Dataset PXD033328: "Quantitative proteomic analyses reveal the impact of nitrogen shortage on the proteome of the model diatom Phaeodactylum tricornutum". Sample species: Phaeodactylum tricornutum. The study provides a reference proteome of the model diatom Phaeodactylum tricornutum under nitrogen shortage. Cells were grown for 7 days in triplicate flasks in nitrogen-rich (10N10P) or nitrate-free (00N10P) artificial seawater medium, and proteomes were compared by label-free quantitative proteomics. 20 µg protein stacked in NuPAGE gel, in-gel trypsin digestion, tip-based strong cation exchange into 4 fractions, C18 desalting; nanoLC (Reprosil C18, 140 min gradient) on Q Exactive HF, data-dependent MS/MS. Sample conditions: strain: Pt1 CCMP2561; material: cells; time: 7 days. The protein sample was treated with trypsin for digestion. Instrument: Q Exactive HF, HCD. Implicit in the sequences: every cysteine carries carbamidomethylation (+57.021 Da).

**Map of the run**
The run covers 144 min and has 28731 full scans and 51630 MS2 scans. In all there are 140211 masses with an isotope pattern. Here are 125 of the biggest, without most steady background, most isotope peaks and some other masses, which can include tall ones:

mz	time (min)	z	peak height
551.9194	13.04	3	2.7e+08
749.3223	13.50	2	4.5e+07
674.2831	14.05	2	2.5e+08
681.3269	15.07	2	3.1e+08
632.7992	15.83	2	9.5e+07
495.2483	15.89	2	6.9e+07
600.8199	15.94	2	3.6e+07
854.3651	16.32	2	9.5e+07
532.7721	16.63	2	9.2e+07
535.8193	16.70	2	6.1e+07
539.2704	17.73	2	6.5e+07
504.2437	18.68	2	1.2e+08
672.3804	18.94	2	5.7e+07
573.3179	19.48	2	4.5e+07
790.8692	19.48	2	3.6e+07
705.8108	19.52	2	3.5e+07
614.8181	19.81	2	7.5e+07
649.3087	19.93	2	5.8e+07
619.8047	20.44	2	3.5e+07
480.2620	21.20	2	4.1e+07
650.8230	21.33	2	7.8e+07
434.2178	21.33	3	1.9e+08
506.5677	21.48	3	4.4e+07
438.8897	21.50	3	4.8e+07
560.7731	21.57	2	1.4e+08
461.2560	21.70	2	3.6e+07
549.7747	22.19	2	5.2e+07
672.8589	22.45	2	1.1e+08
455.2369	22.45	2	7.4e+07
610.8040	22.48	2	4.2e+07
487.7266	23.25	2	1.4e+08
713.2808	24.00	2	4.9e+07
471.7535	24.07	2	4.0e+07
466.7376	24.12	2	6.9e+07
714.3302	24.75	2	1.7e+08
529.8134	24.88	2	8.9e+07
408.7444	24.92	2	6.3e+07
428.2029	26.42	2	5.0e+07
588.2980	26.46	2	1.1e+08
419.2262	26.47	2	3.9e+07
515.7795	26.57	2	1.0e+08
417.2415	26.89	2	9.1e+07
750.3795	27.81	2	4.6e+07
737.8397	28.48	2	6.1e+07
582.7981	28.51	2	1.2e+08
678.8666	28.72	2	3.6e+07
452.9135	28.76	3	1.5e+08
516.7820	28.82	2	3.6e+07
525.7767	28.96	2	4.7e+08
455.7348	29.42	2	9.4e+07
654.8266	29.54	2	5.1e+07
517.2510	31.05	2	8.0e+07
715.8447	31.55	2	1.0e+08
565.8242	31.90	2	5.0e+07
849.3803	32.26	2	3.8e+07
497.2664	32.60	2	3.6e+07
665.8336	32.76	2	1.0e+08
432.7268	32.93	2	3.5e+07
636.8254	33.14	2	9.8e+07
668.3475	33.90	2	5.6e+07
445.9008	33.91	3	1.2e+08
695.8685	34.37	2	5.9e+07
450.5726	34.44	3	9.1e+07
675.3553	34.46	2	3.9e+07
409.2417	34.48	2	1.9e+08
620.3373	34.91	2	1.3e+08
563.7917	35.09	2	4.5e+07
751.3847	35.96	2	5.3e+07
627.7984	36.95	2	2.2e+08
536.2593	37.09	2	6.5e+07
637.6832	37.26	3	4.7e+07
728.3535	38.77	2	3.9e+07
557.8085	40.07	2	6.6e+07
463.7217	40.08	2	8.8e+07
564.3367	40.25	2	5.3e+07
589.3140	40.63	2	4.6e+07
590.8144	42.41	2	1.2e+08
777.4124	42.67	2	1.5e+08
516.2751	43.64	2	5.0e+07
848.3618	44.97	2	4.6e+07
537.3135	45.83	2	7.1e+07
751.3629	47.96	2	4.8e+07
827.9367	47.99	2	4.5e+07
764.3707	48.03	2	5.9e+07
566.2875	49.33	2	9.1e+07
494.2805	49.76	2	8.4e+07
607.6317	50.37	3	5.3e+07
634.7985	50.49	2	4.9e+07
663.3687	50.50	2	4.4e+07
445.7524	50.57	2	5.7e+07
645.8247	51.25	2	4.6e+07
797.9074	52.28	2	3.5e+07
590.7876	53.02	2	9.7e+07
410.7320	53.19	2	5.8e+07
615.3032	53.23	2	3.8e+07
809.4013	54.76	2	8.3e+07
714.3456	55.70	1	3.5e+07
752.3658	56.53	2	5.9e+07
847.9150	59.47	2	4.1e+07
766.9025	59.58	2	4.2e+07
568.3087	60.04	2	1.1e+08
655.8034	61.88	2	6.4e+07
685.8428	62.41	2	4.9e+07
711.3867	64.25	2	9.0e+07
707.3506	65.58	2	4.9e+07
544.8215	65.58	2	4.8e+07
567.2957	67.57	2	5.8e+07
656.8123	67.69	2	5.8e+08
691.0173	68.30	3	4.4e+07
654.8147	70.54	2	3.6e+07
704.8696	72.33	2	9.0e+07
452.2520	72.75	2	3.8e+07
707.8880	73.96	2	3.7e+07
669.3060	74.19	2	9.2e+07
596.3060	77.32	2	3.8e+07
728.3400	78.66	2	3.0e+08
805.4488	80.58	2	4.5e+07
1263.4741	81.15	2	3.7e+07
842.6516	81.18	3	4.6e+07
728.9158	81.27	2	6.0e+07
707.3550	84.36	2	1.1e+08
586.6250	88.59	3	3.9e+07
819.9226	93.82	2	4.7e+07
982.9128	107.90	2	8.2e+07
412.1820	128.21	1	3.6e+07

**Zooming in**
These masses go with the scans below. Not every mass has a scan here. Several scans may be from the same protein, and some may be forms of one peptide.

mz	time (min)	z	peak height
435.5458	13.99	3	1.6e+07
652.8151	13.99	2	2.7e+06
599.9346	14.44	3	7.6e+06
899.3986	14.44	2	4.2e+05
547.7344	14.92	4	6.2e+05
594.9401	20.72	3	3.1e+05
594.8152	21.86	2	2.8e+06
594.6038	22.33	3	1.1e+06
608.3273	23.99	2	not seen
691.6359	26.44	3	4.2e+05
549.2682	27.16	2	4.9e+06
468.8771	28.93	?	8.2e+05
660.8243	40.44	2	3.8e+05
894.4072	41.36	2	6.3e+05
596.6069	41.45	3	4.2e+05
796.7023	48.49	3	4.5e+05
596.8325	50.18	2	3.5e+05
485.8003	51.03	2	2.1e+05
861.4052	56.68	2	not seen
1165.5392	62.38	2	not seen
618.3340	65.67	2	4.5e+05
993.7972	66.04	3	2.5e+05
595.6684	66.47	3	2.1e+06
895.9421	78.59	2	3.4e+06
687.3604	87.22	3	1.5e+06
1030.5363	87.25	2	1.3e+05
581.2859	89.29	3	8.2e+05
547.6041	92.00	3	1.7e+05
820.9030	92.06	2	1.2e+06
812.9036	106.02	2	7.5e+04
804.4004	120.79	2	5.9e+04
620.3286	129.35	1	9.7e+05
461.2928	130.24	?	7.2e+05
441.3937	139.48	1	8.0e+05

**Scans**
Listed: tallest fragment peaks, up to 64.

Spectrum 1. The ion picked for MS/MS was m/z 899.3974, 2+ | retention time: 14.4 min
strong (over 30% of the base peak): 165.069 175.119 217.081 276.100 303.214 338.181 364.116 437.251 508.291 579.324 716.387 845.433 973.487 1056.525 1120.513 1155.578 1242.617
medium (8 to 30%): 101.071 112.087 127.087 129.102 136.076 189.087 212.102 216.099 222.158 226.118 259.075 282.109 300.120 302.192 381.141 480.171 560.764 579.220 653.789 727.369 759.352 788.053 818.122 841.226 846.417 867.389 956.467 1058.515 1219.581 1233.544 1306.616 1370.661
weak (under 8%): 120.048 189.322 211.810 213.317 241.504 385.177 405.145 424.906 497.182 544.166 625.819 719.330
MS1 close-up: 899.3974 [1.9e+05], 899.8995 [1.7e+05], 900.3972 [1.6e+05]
Fragment matches: y1 (175.119), y2 (338.181), y3 (437.251), y4 (508.291), y5 (579.324), y6 (716.387), y7 (845.433), y8 (973.487), y9 (1120.513), y9++ (560.764), y10 (1219.581), y11 (1306.616), b2 (217.081), b3 (364.116), y8-NH3 (956.467), y9-CH4SO (1056.525), y11-CH4SO (1242.617), b3-CH4SO (300.120), a2 (189.087), internal-QS (216.099), internal-M[Oxidation]Q (276.100), internal-EM[Oxidation]Q (405.145), imm Q (101.071), imm R-NH3 (112.087), imm Y (136.076)
Interpretation: SEM[Oxidation]QSVM[Oxidation]QEHAAVYR
Match confidence: 99%
Next best: none in contention

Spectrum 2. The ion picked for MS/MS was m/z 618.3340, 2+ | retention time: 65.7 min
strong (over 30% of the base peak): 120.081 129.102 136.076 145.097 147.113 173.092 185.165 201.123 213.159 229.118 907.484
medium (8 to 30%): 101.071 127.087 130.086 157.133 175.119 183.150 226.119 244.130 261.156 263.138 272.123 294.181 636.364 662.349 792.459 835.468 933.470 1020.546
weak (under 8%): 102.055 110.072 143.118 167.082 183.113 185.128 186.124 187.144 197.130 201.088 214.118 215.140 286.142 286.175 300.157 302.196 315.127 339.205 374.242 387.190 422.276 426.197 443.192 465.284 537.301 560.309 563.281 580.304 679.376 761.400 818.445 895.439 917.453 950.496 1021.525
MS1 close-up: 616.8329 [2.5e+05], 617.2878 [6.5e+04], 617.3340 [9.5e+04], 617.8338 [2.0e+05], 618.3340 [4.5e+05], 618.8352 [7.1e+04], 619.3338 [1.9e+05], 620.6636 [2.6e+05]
Fragment matches: y1 (147.113), y2 (294.181), y3 (465.284), y4 (580.304), y5 (679.376), y7 (835.468), y8 (950.496), b2 (173.092), b3 (286.175), y1-H2O (129.102), y1-NH3 (130.086), y4-NH3 (563.281), y5-NH3 (662.349), y7-NH3 (818.445), y8-NH3 (933.470), a2 (145.097), internal-DGV (272.123), internal-IDG (286.142), internal-AID (300.157), imm F (120.081)
Interpretation: TAIDGVVDK[Carbamyl]FK
Match confidence: 85%
Next best: none in contention

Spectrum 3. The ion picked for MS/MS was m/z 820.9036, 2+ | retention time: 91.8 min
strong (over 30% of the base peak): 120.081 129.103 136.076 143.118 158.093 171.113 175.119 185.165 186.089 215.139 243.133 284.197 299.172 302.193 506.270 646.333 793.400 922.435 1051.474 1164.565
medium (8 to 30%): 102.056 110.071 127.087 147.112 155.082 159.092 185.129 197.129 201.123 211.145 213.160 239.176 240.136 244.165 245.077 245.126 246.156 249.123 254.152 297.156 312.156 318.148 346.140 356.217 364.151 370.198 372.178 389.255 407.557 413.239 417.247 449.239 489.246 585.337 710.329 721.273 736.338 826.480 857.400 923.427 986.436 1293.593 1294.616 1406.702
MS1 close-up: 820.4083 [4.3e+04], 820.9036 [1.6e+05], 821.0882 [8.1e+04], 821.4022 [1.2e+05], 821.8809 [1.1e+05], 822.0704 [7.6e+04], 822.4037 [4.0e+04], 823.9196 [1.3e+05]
Fragment matches: y1 (175.119), y4 (506.270), y6 (710.329), y7 (857.400), y8 (986.436), b2 (171.113), b3 (284.197), b4 (413.239), y1-NH3 (158.093), y2-NH3 (245.126), y4-NH3 (489.246), y6-CH4SO (646.333), y7-CH4SO (793.400), y8-CH4SO (922.435), y10-CH4SO (1164.565), y12-CH4SO (1406.702), a2 (143.118), internal-LEL (356.217), internal-ELE (372.178), imm E (102.056), imm F (120.081)
Interpretation: AVLELEEFGM[Oxidation]PFSR
Match confidence: 99%
Next best: none in contention

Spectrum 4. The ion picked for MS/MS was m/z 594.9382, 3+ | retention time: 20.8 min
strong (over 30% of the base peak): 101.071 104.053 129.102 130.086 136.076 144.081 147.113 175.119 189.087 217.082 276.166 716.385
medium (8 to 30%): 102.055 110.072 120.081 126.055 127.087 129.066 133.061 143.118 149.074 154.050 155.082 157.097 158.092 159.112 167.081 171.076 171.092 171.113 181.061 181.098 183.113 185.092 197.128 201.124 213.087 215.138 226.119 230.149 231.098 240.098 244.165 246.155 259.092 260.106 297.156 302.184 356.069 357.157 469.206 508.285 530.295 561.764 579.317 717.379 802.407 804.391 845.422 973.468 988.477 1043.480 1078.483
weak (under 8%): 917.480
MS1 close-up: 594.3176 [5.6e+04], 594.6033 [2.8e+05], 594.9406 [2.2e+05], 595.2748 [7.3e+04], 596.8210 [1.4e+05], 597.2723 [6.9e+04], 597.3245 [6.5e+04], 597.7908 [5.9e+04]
Fragment matches: y1 (175.119), y4 (508.285), y5 (579.317), y6 (716.385), y7 (845.422), y8 (973.468), b2 (217.082), y1-NH3 (158.092), a2 (189.087), imm Q (101.071), imm E (102.055), imm M (104.053), imm H (110.072), imm Y (136.076)
Interpretation: SEMQSVM[Oxidation]QEHAAVYR isolated at M+1
Match confidence: 80%
Next best: SEM[Oxidation]QSVMQEHAAVYR isolated at M+1 (20%)

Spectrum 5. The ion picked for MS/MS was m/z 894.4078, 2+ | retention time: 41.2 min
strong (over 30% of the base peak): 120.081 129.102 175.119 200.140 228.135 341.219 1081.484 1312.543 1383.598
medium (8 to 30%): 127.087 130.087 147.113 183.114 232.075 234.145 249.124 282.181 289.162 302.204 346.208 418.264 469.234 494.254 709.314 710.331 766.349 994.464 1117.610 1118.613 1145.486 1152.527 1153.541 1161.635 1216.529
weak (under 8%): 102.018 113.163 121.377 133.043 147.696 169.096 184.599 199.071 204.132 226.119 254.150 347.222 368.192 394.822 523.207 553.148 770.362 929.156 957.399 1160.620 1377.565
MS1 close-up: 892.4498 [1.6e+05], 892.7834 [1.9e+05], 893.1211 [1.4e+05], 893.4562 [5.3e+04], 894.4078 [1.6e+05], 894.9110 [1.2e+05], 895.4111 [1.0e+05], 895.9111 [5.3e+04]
Fragment matches: y1 (175.119), y2 (289.162), y10 (1145.486), y11 (1216.529), b2 (228.135), b3 (341.219), y9-CH4SO (994.464), y10-CH4SO (1081.484), y11-CH4SO (1152.527), y13-CH4SO (1383.598), a2 (200.140), imm C(cam) (133.043)
Interpretation: NLLACASTTM[Oxidation]YGAENR
Match confidence: 99%
Next best: none in contention

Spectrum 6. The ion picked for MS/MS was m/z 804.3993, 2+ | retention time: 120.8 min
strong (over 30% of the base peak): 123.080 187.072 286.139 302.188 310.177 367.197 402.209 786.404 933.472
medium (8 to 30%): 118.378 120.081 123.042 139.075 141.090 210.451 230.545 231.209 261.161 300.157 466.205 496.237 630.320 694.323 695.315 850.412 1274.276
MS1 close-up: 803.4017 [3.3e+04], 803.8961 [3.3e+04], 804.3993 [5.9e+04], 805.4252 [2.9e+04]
Fragment matches: -
Interpretation: none found

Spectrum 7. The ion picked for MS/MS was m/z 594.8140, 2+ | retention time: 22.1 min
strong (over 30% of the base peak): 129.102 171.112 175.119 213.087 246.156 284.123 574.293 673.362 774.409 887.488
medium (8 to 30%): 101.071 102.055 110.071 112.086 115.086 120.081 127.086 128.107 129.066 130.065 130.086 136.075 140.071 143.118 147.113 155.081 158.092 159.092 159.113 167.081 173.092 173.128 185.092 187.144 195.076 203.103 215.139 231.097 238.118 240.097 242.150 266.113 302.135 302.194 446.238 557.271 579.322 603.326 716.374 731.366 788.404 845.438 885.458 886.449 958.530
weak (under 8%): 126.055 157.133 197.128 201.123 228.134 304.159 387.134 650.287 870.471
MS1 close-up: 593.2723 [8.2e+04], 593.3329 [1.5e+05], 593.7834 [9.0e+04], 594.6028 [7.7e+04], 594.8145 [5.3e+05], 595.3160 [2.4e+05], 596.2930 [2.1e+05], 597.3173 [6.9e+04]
Fragment matches: y1 (175.119), y2 (246.156), y4 (446.238), y5 (574.293), y6 (673.362), y7 (774.409), y8 (887.488), y9 (958.530), b2 (231.097), b3 (302.135), y1-NH3 (158.092), y5-NH3 (557.271), y8-NH3 (870.471), b2-H2O (213.087), b3-H2O (284.123), a1 (102.055), a2 (203.103), internal-TA-H2O (155.081), internal-TA (173.092), internal-TV-CO (173.128), internal-LT-CO (187.144), internal-LT-H2O (197.128), internal-TV (201.123), internal-LT (215.139), internal-VQ (228.134), imm Q (101.071), imm R-NH3 (112.086)
Interpretation: ETALTVQAEAR
Match confidence: 99%
Next best: none in contention

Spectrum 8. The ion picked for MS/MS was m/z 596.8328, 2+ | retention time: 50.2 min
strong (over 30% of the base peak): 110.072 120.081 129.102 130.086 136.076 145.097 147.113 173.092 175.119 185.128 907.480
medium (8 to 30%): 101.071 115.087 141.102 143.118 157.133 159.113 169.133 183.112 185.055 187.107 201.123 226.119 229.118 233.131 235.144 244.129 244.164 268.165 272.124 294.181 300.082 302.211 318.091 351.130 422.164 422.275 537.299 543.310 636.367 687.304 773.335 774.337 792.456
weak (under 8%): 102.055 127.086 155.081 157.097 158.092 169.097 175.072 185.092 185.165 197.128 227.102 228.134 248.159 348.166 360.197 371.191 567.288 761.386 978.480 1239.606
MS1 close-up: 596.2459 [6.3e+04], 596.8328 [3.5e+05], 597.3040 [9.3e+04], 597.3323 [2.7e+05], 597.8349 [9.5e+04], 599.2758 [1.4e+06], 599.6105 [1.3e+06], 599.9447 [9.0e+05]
Relative to scan 2, the neutral mass is about 43.00 Da lighter. Recurring here: that scan's b2, y1 and y2. Moved by the same mass: scan 2's y3 to 422.275, y4 to 537.299, y5 to 636.367, y7 to 792.456, y8 to 907.480.
Fragment matches: y1 (147.113), y2 (294.181), y3 (422.275), y4 (537.299), y5 (636.367), y7 (792.456), y8 (907.480), b2 (173.092), y1-H2O (129.102), y1-NH3 (130.086), b2-H2O (155.081), b3-H2O (268.165), a2 (145.097), internal-DGV (272.124), internal-DGVV (371.191), imm F (120.081)
Interpretation: TAIDGVVDKFK
Match confidence: 99%
Next best: none in contention

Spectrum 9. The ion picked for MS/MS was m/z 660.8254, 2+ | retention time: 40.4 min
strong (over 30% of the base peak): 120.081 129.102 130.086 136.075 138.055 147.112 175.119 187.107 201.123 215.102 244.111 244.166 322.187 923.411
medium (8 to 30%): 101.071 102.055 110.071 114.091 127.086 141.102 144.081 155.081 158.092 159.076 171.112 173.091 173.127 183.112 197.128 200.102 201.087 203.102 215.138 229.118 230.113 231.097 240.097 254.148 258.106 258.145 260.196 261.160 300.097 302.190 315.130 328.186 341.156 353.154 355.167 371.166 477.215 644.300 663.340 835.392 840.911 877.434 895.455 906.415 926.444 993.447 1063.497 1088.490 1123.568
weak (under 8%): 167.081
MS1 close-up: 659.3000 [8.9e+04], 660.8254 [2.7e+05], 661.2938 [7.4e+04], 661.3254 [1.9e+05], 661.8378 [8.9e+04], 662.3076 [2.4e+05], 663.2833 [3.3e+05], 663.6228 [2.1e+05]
Fragment matches: y1 (147.112), y2 (244.166), y6 (663.340), y8 (835.392), y9 (906.415), y10 (993.447), b2 (215.102), b3 (328.186), y1-H2O (129.102), y1-NH3 (130.086), a2 (187.107), imm F (120.081)
Interpretation: DVISAGDGTNFPK
Match confidence: 99%
Next best: none in contention

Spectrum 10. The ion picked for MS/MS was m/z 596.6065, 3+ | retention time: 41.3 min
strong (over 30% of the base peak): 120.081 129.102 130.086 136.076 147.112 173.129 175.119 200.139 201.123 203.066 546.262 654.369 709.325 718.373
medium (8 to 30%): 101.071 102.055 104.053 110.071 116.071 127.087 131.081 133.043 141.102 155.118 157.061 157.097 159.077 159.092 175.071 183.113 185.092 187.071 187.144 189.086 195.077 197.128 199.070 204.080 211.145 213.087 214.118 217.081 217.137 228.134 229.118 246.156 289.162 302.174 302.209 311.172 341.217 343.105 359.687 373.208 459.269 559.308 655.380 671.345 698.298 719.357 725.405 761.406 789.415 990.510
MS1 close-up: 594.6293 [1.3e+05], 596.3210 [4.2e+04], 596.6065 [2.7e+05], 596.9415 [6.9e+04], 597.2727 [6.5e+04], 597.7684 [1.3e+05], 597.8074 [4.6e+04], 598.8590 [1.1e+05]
Same neutral mass as scan 5, in a different charge state and at about the same time. Shared peaks include scan 5's b2, b3, y1 and y2.
Fragment matches: y1 (175.119), y2 (289.162), y5 (546.262), y6 (709.325), b2 (228.134), b3 (341.217), a2 (200.139), imm E (102.055), imm M (104.053), imm C(cam) (133.043), imm Y (136.076)
Interpretation: NLLACASTTM[Oxidation]YGAENR
Match confidence: 90%
Next best: none in contention

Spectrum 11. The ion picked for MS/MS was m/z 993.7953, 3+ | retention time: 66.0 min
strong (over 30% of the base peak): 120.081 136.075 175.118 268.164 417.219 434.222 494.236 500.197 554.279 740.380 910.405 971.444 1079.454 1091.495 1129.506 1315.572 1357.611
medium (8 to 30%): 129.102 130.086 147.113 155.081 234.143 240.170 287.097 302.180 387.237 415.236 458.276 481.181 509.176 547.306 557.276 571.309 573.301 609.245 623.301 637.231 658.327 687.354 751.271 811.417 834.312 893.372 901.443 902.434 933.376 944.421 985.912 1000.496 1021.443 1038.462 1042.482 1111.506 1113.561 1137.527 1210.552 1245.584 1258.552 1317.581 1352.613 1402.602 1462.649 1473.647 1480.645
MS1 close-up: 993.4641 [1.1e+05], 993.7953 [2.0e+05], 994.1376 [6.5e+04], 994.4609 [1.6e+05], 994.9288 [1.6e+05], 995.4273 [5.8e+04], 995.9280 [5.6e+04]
Fragment matches: y1 (175.118), y4 (417.219), y5 (554.279), y7 (740.380), y8 (811.417), y9 (971.444), y10 (1042.482), y11 (1129.506), y12 (1258.552), y13 (1315.572), y14 (1402.602), y15 (1473.647), b3 (287.097), b8 (893.372), b10 (1091.495), b12 (1245.584), y11-H2O (1111.506), internal-PGL (268.164), internal-PGLF (415.236), internal-PGLFAS (573.301), imm F (120.081)
Interpretation: DGNFSKDEVVPGLFASGESACASVHGANR isolated at M+1
Match confidence: 99%
Next best: none in contention

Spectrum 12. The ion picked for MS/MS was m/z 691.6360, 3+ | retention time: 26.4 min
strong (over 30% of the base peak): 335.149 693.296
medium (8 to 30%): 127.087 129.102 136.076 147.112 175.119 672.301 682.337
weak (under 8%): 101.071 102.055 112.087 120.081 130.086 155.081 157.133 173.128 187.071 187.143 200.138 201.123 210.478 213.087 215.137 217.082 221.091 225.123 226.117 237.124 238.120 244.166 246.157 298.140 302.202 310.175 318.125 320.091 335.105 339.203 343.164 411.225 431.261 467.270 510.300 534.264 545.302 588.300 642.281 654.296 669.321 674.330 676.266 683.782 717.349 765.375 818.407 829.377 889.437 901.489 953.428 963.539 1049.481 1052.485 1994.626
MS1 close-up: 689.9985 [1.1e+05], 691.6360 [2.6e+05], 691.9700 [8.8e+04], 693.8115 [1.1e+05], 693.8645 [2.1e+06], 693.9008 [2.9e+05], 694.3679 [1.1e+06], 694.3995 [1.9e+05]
Fragment matches: y1 (147.112), y2 (310.175), y3 (411.225), y6 (682.337), y7 (829.377), b2 (200.138), y1-H2O (129.102), y1-NH3 (130.086), y7-CH4SO (765.375), imm E (102.055), imm Y (136.076)
Interpretation: AKVDADDEADDVM[Oxidation]GDVTYK
Match confidence: 90%
Next best: none in contention

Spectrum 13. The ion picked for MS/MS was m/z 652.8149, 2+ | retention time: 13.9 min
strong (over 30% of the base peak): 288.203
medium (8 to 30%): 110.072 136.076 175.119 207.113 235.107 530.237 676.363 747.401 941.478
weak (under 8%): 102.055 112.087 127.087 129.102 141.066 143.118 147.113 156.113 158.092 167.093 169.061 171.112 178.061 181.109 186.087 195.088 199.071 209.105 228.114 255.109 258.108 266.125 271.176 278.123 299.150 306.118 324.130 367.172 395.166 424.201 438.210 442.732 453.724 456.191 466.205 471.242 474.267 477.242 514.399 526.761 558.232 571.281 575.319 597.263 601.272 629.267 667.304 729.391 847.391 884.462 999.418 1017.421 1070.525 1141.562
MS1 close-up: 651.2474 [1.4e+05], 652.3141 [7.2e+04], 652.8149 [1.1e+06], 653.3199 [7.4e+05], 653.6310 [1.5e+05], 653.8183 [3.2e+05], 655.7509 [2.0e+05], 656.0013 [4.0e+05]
Fragment matches: y1 (175.119), y2 (288.203), y4 (474.267), y5 (575.319), y6 (676.363), y7 (747.401), y8 (884.462), y8++ (442.732), y9 (941.478), y9++ (471.242), y10 (1070.525), y11 (1141.562), y11++ (571.281), b2 (235.107), b5 (558.232), b6 (629.267), b10 (1017.421), y1-NH3 (158.092), y2-NH3 (271.176), y7-H2O (729.391), y10-H2O++ (526.761), b10-H2O (999.418), a2 (207.113), a5 (530.237), a6 (601.272), internal-GH-CO (167.093), internal-HA-CO (181.109), internal-GH (195.088), internal-HA (209.105), internal-AEG (258.108), internal-GHA (266.125), internal-EGH-H2O (306.118), internal-EGH (324.130), internal-GHAT (367.172), internal-AEGH (395.166), imm E (102.055), imm H (110.072), imm R-NH3 (112.087), imm Y (136.076)
Interpretation: YAEGHATTADIR
Match confidence: 99%
Next best: none in contention

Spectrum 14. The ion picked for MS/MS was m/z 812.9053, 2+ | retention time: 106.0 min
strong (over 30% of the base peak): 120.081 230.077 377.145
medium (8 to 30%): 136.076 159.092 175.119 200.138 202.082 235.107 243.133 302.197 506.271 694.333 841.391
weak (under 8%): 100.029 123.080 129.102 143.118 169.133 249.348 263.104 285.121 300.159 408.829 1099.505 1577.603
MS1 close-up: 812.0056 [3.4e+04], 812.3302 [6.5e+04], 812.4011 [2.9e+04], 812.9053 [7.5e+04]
Relative to scan 3, this peptide measures about 16.00 Da lighter. Shared peaks include that scan's y1 and y4. Shifted by that mass: scan 3's y6 to 694.333.
Fragment matches: y1 (175.119), y4 (506.271), y6 (694.333), a2 (143.118), internal-FS (235.107), internal-LE (243.133), imm F (120.081)
Interpretation: AVLELEEFGMPFSR
Match confidence: 90%
Next best: none in contention

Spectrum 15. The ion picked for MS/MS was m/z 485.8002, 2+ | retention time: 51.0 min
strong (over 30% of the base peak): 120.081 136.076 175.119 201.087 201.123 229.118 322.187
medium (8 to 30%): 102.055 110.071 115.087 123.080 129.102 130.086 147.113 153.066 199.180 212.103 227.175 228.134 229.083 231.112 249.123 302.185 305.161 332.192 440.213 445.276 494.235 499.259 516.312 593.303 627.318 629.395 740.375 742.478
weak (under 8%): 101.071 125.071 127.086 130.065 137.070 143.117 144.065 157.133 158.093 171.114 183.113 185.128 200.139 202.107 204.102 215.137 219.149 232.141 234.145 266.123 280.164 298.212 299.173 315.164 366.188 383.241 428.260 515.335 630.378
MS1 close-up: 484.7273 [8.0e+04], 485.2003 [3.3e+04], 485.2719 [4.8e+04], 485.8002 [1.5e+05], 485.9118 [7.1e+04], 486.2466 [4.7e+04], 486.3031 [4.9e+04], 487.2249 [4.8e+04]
Fragment matches: y1 (147.113), y3 (332.192), y4 (445.276), y5 (516.312), y6 (629.395), y7 (742.478), b2 (229.118), y1-H2O (129.102), y1-NH3 (130.086), y2-H2O (200.139), y3-NH3 (315.164), a2 (201.123), internal-LLA (298.212), imm E (102.055)
Interpretation: VELLAINAK
Match confidence: 98%
Next best: none in contention

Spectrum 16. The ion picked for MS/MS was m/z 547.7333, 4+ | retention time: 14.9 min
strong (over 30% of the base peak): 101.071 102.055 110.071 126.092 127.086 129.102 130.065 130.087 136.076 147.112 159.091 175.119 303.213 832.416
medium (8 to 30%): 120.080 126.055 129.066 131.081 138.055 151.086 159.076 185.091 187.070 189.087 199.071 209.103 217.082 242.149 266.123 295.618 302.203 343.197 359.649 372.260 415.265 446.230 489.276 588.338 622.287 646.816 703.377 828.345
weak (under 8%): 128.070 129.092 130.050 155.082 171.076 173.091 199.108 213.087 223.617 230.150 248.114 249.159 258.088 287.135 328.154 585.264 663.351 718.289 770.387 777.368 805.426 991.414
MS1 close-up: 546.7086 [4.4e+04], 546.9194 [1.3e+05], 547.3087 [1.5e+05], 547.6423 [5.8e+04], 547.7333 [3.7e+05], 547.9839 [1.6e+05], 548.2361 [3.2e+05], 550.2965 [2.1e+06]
Fragment matches: y1 (147.112), b2 (129.066), b3 (266.123), b7 (718.289), b7++ (359.649), y1-H2O (129.102), y1-NH3 (130.087), y2-CH4SO (230.150), b3-H2O (248.114), a2 (101.071), internal-PTRDD (585.264), imm E (102.055), imm H (110.071), imm Y (136.076), imm W (159.091)
Interpretation: GAHAHEDYPTRDDENWM[Oxidation]K
Match confidence: 60%
Next best: none in contention

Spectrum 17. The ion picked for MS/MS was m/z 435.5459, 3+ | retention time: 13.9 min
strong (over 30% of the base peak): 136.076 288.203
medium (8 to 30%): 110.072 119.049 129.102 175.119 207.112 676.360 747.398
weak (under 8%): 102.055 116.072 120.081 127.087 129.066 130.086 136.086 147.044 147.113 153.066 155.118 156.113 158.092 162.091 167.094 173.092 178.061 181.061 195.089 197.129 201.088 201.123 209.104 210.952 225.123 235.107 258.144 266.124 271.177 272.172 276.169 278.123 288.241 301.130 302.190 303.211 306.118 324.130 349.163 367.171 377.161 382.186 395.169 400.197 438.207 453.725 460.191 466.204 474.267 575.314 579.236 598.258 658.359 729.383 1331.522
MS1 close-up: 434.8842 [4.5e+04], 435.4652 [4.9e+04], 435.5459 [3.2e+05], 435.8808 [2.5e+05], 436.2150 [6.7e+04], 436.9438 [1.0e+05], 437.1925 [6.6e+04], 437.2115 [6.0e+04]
Same neutral mass as scan 13, in a different charge state and at about the same time. Recurring here: scan 13's b2, y1, y2, y4, y5, y6 and y7.
Fragment matches: y1 (175.119), y2 (288.203), y4 (474.267), y5 (575.314), y6 (676.360), y7 (747.398), b2 (235.107), y1-NH3 (158.092), y2-NH3 (271.177), y7-H2O (729.383), a2 (207.112), internal-GH-CO (167.094), internal-AT (173.092), internal-GH (195.089), internal-AE (201.088), internal-HA (209.104), internal-GHA (266.124), internal-EGH-H2O (306.118), internal-EGH (324.130), internal-GHAT (367.171), internal-AEGH (395.169), imm E (102.055), imm H (110.072), imm Y (136.076)
Interpretation: YAEGHATTADIR
Match confidence: 99%
Next best: none in contention

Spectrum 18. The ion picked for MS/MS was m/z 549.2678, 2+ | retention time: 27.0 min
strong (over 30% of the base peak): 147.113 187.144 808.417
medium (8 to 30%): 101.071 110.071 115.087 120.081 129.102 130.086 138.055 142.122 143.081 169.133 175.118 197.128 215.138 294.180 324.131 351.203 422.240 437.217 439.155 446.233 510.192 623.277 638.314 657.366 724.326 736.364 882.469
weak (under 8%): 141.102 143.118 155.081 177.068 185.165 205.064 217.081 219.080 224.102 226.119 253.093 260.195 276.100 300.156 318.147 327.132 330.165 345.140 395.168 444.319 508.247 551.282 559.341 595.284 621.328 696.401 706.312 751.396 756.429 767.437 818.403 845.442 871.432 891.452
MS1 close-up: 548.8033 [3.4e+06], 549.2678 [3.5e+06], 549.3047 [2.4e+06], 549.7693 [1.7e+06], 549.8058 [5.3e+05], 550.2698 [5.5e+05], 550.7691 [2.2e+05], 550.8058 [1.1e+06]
Fragment matches: y1 (147.113), y2 (294.180), y3 (351.203), y4 (422.240), y5 (551.282), y6 (638.314), y7 (751.396), y8 (808.417), b2 (143.081), y1-H2O (129.102), y1-NH3 (130.086), y9-CH4SO (891.452), b3-CH4SO (226.119), a2 (115.087), internal-AM[Oxidation]G (276.100), internal-M[Oxidation]GL (318.147), internal-SEAG (345.140), imm F (120.081)
Interpretation: AAM[Oxidation]GLSEAGFK
Match confidence: 99%
Next best: none in contention
Likely also present: TIDAHDALLK [z=2] - b2 (215.138), y2 (260.195), b3 (330.165), y4 (444.319), y5 (559.341), y6 (696.401), b7 (724.326), y7 (767.437), y8 (882.469)

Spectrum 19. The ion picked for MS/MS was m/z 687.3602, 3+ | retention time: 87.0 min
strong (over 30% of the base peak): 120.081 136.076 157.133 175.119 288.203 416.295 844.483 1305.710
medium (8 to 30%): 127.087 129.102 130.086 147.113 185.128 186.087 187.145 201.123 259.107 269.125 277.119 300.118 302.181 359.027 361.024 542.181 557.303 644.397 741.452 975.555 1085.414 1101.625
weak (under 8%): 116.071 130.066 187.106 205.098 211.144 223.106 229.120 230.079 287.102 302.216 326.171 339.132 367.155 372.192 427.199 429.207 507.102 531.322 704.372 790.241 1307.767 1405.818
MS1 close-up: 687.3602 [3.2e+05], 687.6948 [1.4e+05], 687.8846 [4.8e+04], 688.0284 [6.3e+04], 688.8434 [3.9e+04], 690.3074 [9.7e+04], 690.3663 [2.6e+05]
Fragment matches: y1 (175.119), y2 (288.203), y3 (416.295), y4 (531.322), y5 (644.397), y7 (844.483), y10 (1101.625), y12 (1305.710), b2 (185.128), a2 (157.133), internal-SI (201.123), internal-GF (205.098), internal-PSD (300.118), imm F (120.081)
Interpretation: IADGPSDVGFGSIAELDKLR
Match confidence: 90%
Next best: none in contention

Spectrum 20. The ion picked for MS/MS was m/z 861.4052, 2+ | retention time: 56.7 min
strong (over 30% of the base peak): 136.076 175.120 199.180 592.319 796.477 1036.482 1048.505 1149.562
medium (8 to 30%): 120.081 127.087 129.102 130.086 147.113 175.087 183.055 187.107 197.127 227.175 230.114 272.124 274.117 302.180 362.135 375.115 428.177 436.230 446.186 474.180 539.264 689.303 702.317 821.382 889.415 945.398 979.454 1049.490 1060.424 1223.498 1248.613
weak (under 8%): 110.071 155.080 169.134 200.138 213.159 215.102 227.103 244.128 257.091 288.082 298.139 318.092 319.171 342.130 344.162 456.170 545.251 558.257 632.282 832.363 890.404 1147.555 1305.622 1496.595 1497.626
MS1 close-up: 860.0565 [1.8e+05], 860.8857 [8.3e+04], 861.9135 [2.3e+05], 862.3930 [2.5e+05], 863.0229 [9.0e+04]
Fragment matches: y1 (175.120), y4 (436.230), y6 (592.319), y8 (821.382), y10 (979.454), y11 (1036.482), y12 (1149.562), y13 (1248.613), b2 (187.107), b5 (474.180), b5-H2O (456.170), a5 (446.186), internal-DGV (272.124), internal-DDG (288.082), internal-SDD (318.092), internal-SDDG (375.115), imm F (120.081)
Interpretation: VSDDGVLGGTNDGVFGGR
Match confidence: 99%
Next best: none in contention

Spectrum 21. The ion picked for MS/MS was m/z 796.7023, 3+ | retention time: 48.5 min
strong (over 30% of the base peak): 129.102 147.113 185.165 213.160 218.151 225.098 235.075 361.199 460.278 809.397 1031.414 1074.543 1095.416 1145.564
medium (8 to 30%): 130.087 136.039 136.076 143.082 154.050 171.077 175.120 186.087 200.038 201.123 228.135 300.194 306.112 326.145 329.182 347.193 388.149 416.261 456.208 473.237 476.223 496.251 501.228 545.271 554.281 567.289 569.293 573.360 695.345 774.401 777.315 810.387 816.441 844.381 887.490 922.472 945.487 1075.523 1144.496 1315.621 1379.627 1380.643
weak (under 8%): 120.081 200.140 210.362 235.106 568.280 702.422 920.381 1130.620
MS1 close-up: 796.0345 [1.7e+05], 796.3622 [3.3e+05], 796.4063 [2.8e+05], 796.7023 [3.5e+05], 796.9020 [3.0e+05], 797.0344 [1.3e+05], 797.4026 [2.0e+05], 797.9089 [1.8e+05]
Fragment matches: y1 (175.120), y2 (361.199), y3 (476.223), y6 (777.315), y9 (1095.416), b2 (225.098), b3 (326.145), b5 (496.251), b6 (567.289), b7 (695.345), b9 (809.397), b10 (922.472), b12++ (554.281), y9-CH4SO (1031.414), y10-CH4SO (1144.496), b12-H2O++ (545.271), internal-GGI (228.135)
Interpretation: SHTVAAQGGINAALGNM[Oxidation]GEDDWR isolated at M+2
Match confidence: 99%
Next best: none in contention

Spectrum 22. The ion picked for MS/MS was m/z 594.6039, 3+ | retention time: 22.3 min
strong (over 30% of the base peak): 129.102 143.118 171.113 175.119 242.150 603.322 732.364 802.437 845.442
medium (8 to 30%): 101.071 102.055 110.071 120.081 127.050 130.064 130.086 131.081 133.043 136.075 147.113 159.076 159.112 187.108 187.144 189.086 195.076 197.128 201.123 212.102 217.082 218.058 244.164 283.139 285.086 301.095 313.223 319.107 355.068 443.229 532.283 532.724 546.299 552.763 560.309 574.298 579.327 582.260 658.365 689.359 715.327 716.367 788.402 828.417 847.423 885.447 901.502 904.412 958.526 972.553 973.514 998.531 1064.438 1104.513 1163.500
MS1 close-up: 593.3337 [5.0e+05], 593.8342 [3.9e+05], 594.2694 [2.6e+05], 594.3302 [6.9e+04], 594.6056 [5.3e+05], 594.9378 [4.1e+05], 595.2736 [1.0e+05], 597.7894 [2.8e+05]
Fragment matches: y1 (175.119), y4 (546.299), y6 (732.364), y8 (904.412), y9 (1064.438), y9++ (532.724), y10 (1163.500), y10++ (582.260), b2 (218.058), b3 (319.107), b3-H2O (301.095), a1 (133.043), imm Q (101.071)
Interpretation: CGTLSVVCGDADQKDR isolated at M+1
Match confidence: 90%
Next best: none in contention

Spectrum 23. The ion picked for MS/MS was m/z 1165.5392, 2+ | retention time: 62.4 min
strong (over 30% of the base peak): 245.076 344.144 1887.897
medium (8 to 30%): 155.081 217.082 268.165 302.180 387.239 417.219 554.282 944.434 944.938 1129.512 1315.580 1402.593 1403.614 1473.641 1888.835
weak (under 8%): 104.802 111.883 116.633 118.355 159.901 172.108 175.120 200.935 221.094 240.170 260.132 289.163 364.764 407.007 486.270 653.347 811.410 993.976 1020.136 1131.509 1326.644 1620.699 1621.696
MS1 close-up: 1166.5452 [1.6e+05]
Fragment matches: y1 (175.120), y2 (289.163), y4 (417.219), y5 (554.282), y6 (653.347), y8 (811.410), y11 (1129.512), y13 (1315.580), y14 (1402.593), y15 (1473.641), y16 (1620.699), y19 (1887.897), y19++ (944.434), y20++ (993.976), b2 (245.076), b3 (344.144), a2 (217.082), internal-PG (155.081), internal-PGL (268.165), internal-PGLFA (486.270), y19++ iso1 (944.938), y16 iso1 (1621.696)
Interpretation: DEVVPGLFASGESACASVHGANR
Match confidence: 99%
Next best: none in contention

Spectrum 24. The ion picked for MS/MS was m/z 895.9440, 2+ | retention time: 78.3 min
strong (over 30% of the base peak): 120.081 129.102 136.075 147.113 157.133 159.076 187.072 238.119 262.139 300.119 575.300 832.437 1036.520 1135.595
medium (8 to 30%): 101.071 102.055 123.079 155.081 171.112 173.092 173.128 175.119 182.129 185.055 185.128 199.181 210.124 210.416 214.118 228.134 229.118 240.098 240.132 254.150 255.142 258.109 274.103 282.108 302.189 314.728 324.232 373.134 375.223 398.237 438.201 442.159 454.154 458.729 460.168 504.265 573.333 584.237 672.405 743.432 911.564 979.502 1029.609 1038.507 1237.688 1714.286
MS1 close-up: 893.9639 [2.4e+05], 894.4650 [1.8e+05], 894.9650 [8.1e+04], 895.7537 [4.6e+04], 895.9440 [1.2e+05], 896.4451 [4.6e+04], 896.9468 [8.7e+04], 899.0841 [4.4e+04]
Compared with scan 19, the neutral mass is about 269.19 Da lighter. The peaks in common include scan 19's b2. Shifted by that mass: that scan's y3 to 147.113 (y1 here), y4 to 262.139 (y2 here), y7 to 575.300 (y5 here), y10 to 832.437 (y8 here), y12 to 1036.520 (y10 here).
Fragment matches: y1 (147.113), y2 (262.139), y3 (375.223), y4 (504.265), y5 (575.300), y8 (832.437), y9 (979.502), y10 (1036.520), y11 (1135.595), b2 (185.128), y1-H2O (129.102), a2 (157.133), internal-PSD-H2O (282.108), internal-PSD (300.119), imm E (102.055), imm F (120.081)
Interpretation: IADGPSDVGFGSIAELDK
Match confidence: 99%
Next best: none in contention

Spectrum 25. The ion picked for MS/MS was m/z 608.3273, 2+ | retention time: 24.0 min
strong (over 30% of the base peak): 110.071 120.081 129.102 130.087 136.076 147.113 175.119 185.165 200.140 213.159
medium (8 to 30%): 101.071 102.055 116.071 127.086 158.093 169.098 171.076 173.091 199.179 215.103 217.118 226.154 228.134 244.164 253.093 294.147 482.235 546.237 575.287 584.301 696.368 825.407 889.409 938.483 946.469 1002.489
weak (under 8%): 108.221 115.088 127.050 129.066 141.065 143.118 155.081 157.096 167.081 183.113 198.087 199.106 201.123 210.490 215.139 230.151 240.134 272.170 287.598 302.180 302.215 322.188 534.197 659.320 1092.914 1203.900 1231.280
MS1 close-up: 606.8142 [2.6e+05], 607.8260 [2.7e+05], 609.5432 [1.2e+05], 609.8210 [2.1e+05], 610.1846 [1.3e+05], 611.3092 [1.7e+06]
Fragment matches: y1 (147.113), y2 (294.147), y4 (546.237), y5 (659.320), y7 (889.409), y8 (1002.489), b2 (213.159), y1-H2O (129.102), y1-NH3 (130.087), y2-CH4SO (230.151), y4-CH4SO (482.235), y6-CH4SO (696.368), y7-CH4SO (825.407), a2 (185.165), imm E (102.055), imm H (110.071)
Interpretation: VLIETIHDM[Oxidation]K isolated at M+1
Match confidence: 99%
Next best: none in contention

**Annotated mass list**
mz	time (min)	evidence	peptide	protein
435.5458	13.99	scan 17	YAEGHATTADIR	SDH1
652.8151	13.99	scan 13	YAEGHATTADIR	SDH1
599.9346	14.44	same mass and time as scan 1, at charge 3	SEM[Oxidation]QSVM[Oxidation]QEHAAVYR	SDH1
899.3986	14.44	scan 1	SEM[Oxidation]QSVM[Oxidation]QEHAAVYR	SDH1
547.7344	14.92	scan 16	GAHAHEDYPTRDDENWM[Oxidation]K (uncertain)	SDH1, if the peptide is right
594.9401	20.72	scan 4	SEMQSVM[Oxidation]QEHAAVYR isolated at M+1 (site uncertain)	SDH1
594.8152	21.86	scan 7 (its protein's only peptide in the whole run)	ETALTVQAEAR	Ribosomal protein L19 (B7GAA5) (rests on one peptide)
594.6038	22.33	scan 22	CGTLSVVCGDADQKDR isolated at M+1	-
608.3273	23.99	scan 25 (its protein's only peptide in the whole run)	VLIETIHDM[Oxidation]K isolated at M+1	Ribosomal protein L19 (B7GAA5) (rests on one peptide)
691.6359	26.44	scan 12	AKVDADDEADDVM[Oxidation]GDVTYK	Transcription initiation factor IIF subunit alpha (B7GA02)
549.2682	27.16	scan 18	AAM[Oxidation]GLSEAGFK	SDH1
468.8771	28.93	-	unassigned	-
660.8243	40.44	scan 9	DVISAGDGTNFPK	peptidylprolyl isomerase (B7GBW8)
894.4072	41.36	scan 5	NLLACASTTM[Oxidation]YGAENR	SDH1
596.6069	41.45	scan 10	NLLACASTTM[Oxidation]YGAENR	SDH1
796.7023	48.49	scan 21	SHTVAAQGGINAALGNM[Oxidation]GEDDWR isolated at M+2	SDH1
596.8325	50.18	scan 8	TAIDGVVDKFK	SDH1
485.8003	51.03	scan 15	VELLAINAK	peptidylprolyl isomerase (B7GBW8)
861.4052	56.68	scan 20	VSDDGVLGGTNDGVFGGR	Transcription initiation factor IIF subunit alpha (B7GA02)
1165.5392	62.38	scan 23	DEVVPGLFASGESACASVHGANR	SDH1
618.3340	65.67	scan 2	TAIDGVVDK[Carbamyl]FK	SDH1
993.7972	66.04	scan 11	DGNFSKDEVVPGLFASGESACASVHGANR isolated at M+1	SDH1
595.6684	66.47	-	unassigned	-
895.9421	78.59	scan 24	IADGPSDVGFGSIAELDK	SDH1
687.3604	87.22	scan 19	IADGPSDVGFGSIAELDKLR	SDH1
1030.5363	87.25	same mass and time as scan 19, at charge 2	IADGPSDVGFGSIAELDKLR	SDH1
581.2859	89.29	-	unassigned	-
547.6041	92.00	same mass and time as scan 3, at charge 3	AVLELEEFGM[Oxidation]PFSR	SDH1
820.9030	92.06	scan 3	AVLELEEFGM[Oxidation]PFSR	SDH1
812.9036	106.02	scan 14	AVLELEEFGMPFSR	SDH1
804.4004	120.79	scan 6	unassigned	-
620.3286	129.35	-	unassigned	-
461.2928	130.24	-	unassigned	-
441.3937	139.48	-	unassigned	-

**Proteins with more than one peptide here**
- Scans 1, 2, 3, 4, 5, 8, 10, 11, 13, 14, 17, 18, 19, 21, 23 and 24: 11 peptides of Succinate dehydrogenase [ubiquinone] flavoprotein subunit, mitochondrial (SDH1, B5Y5N6). These scans cover residues 60-70, 82-104, 133-146, 414-442, 472-518, 528-538 and 561-576 of its 638 residues. Scan 16 may belong here too.
- Scans 7 and 25: 2 peptides of Ribosomal protein L19 (PHATRDRAFT_30262, B7GAA5). These scans cover residues 138-147 and 153-163 of its 192 residues.
- Scans 9 and 15: 2 peptides of peptidylprolyl isomerase (PHATRDRAFT_30615, B7GBW8). These scans cover residues 6-18 and 103-111 of its 116 residues.
- Scans 12 and 20: 2 peptides of Transcription initiation factor IIF subunit alpha (PHATRDRAFT_49254, B7GA02). These scans cover residues 247-265 and 290-307 of its 586 residues.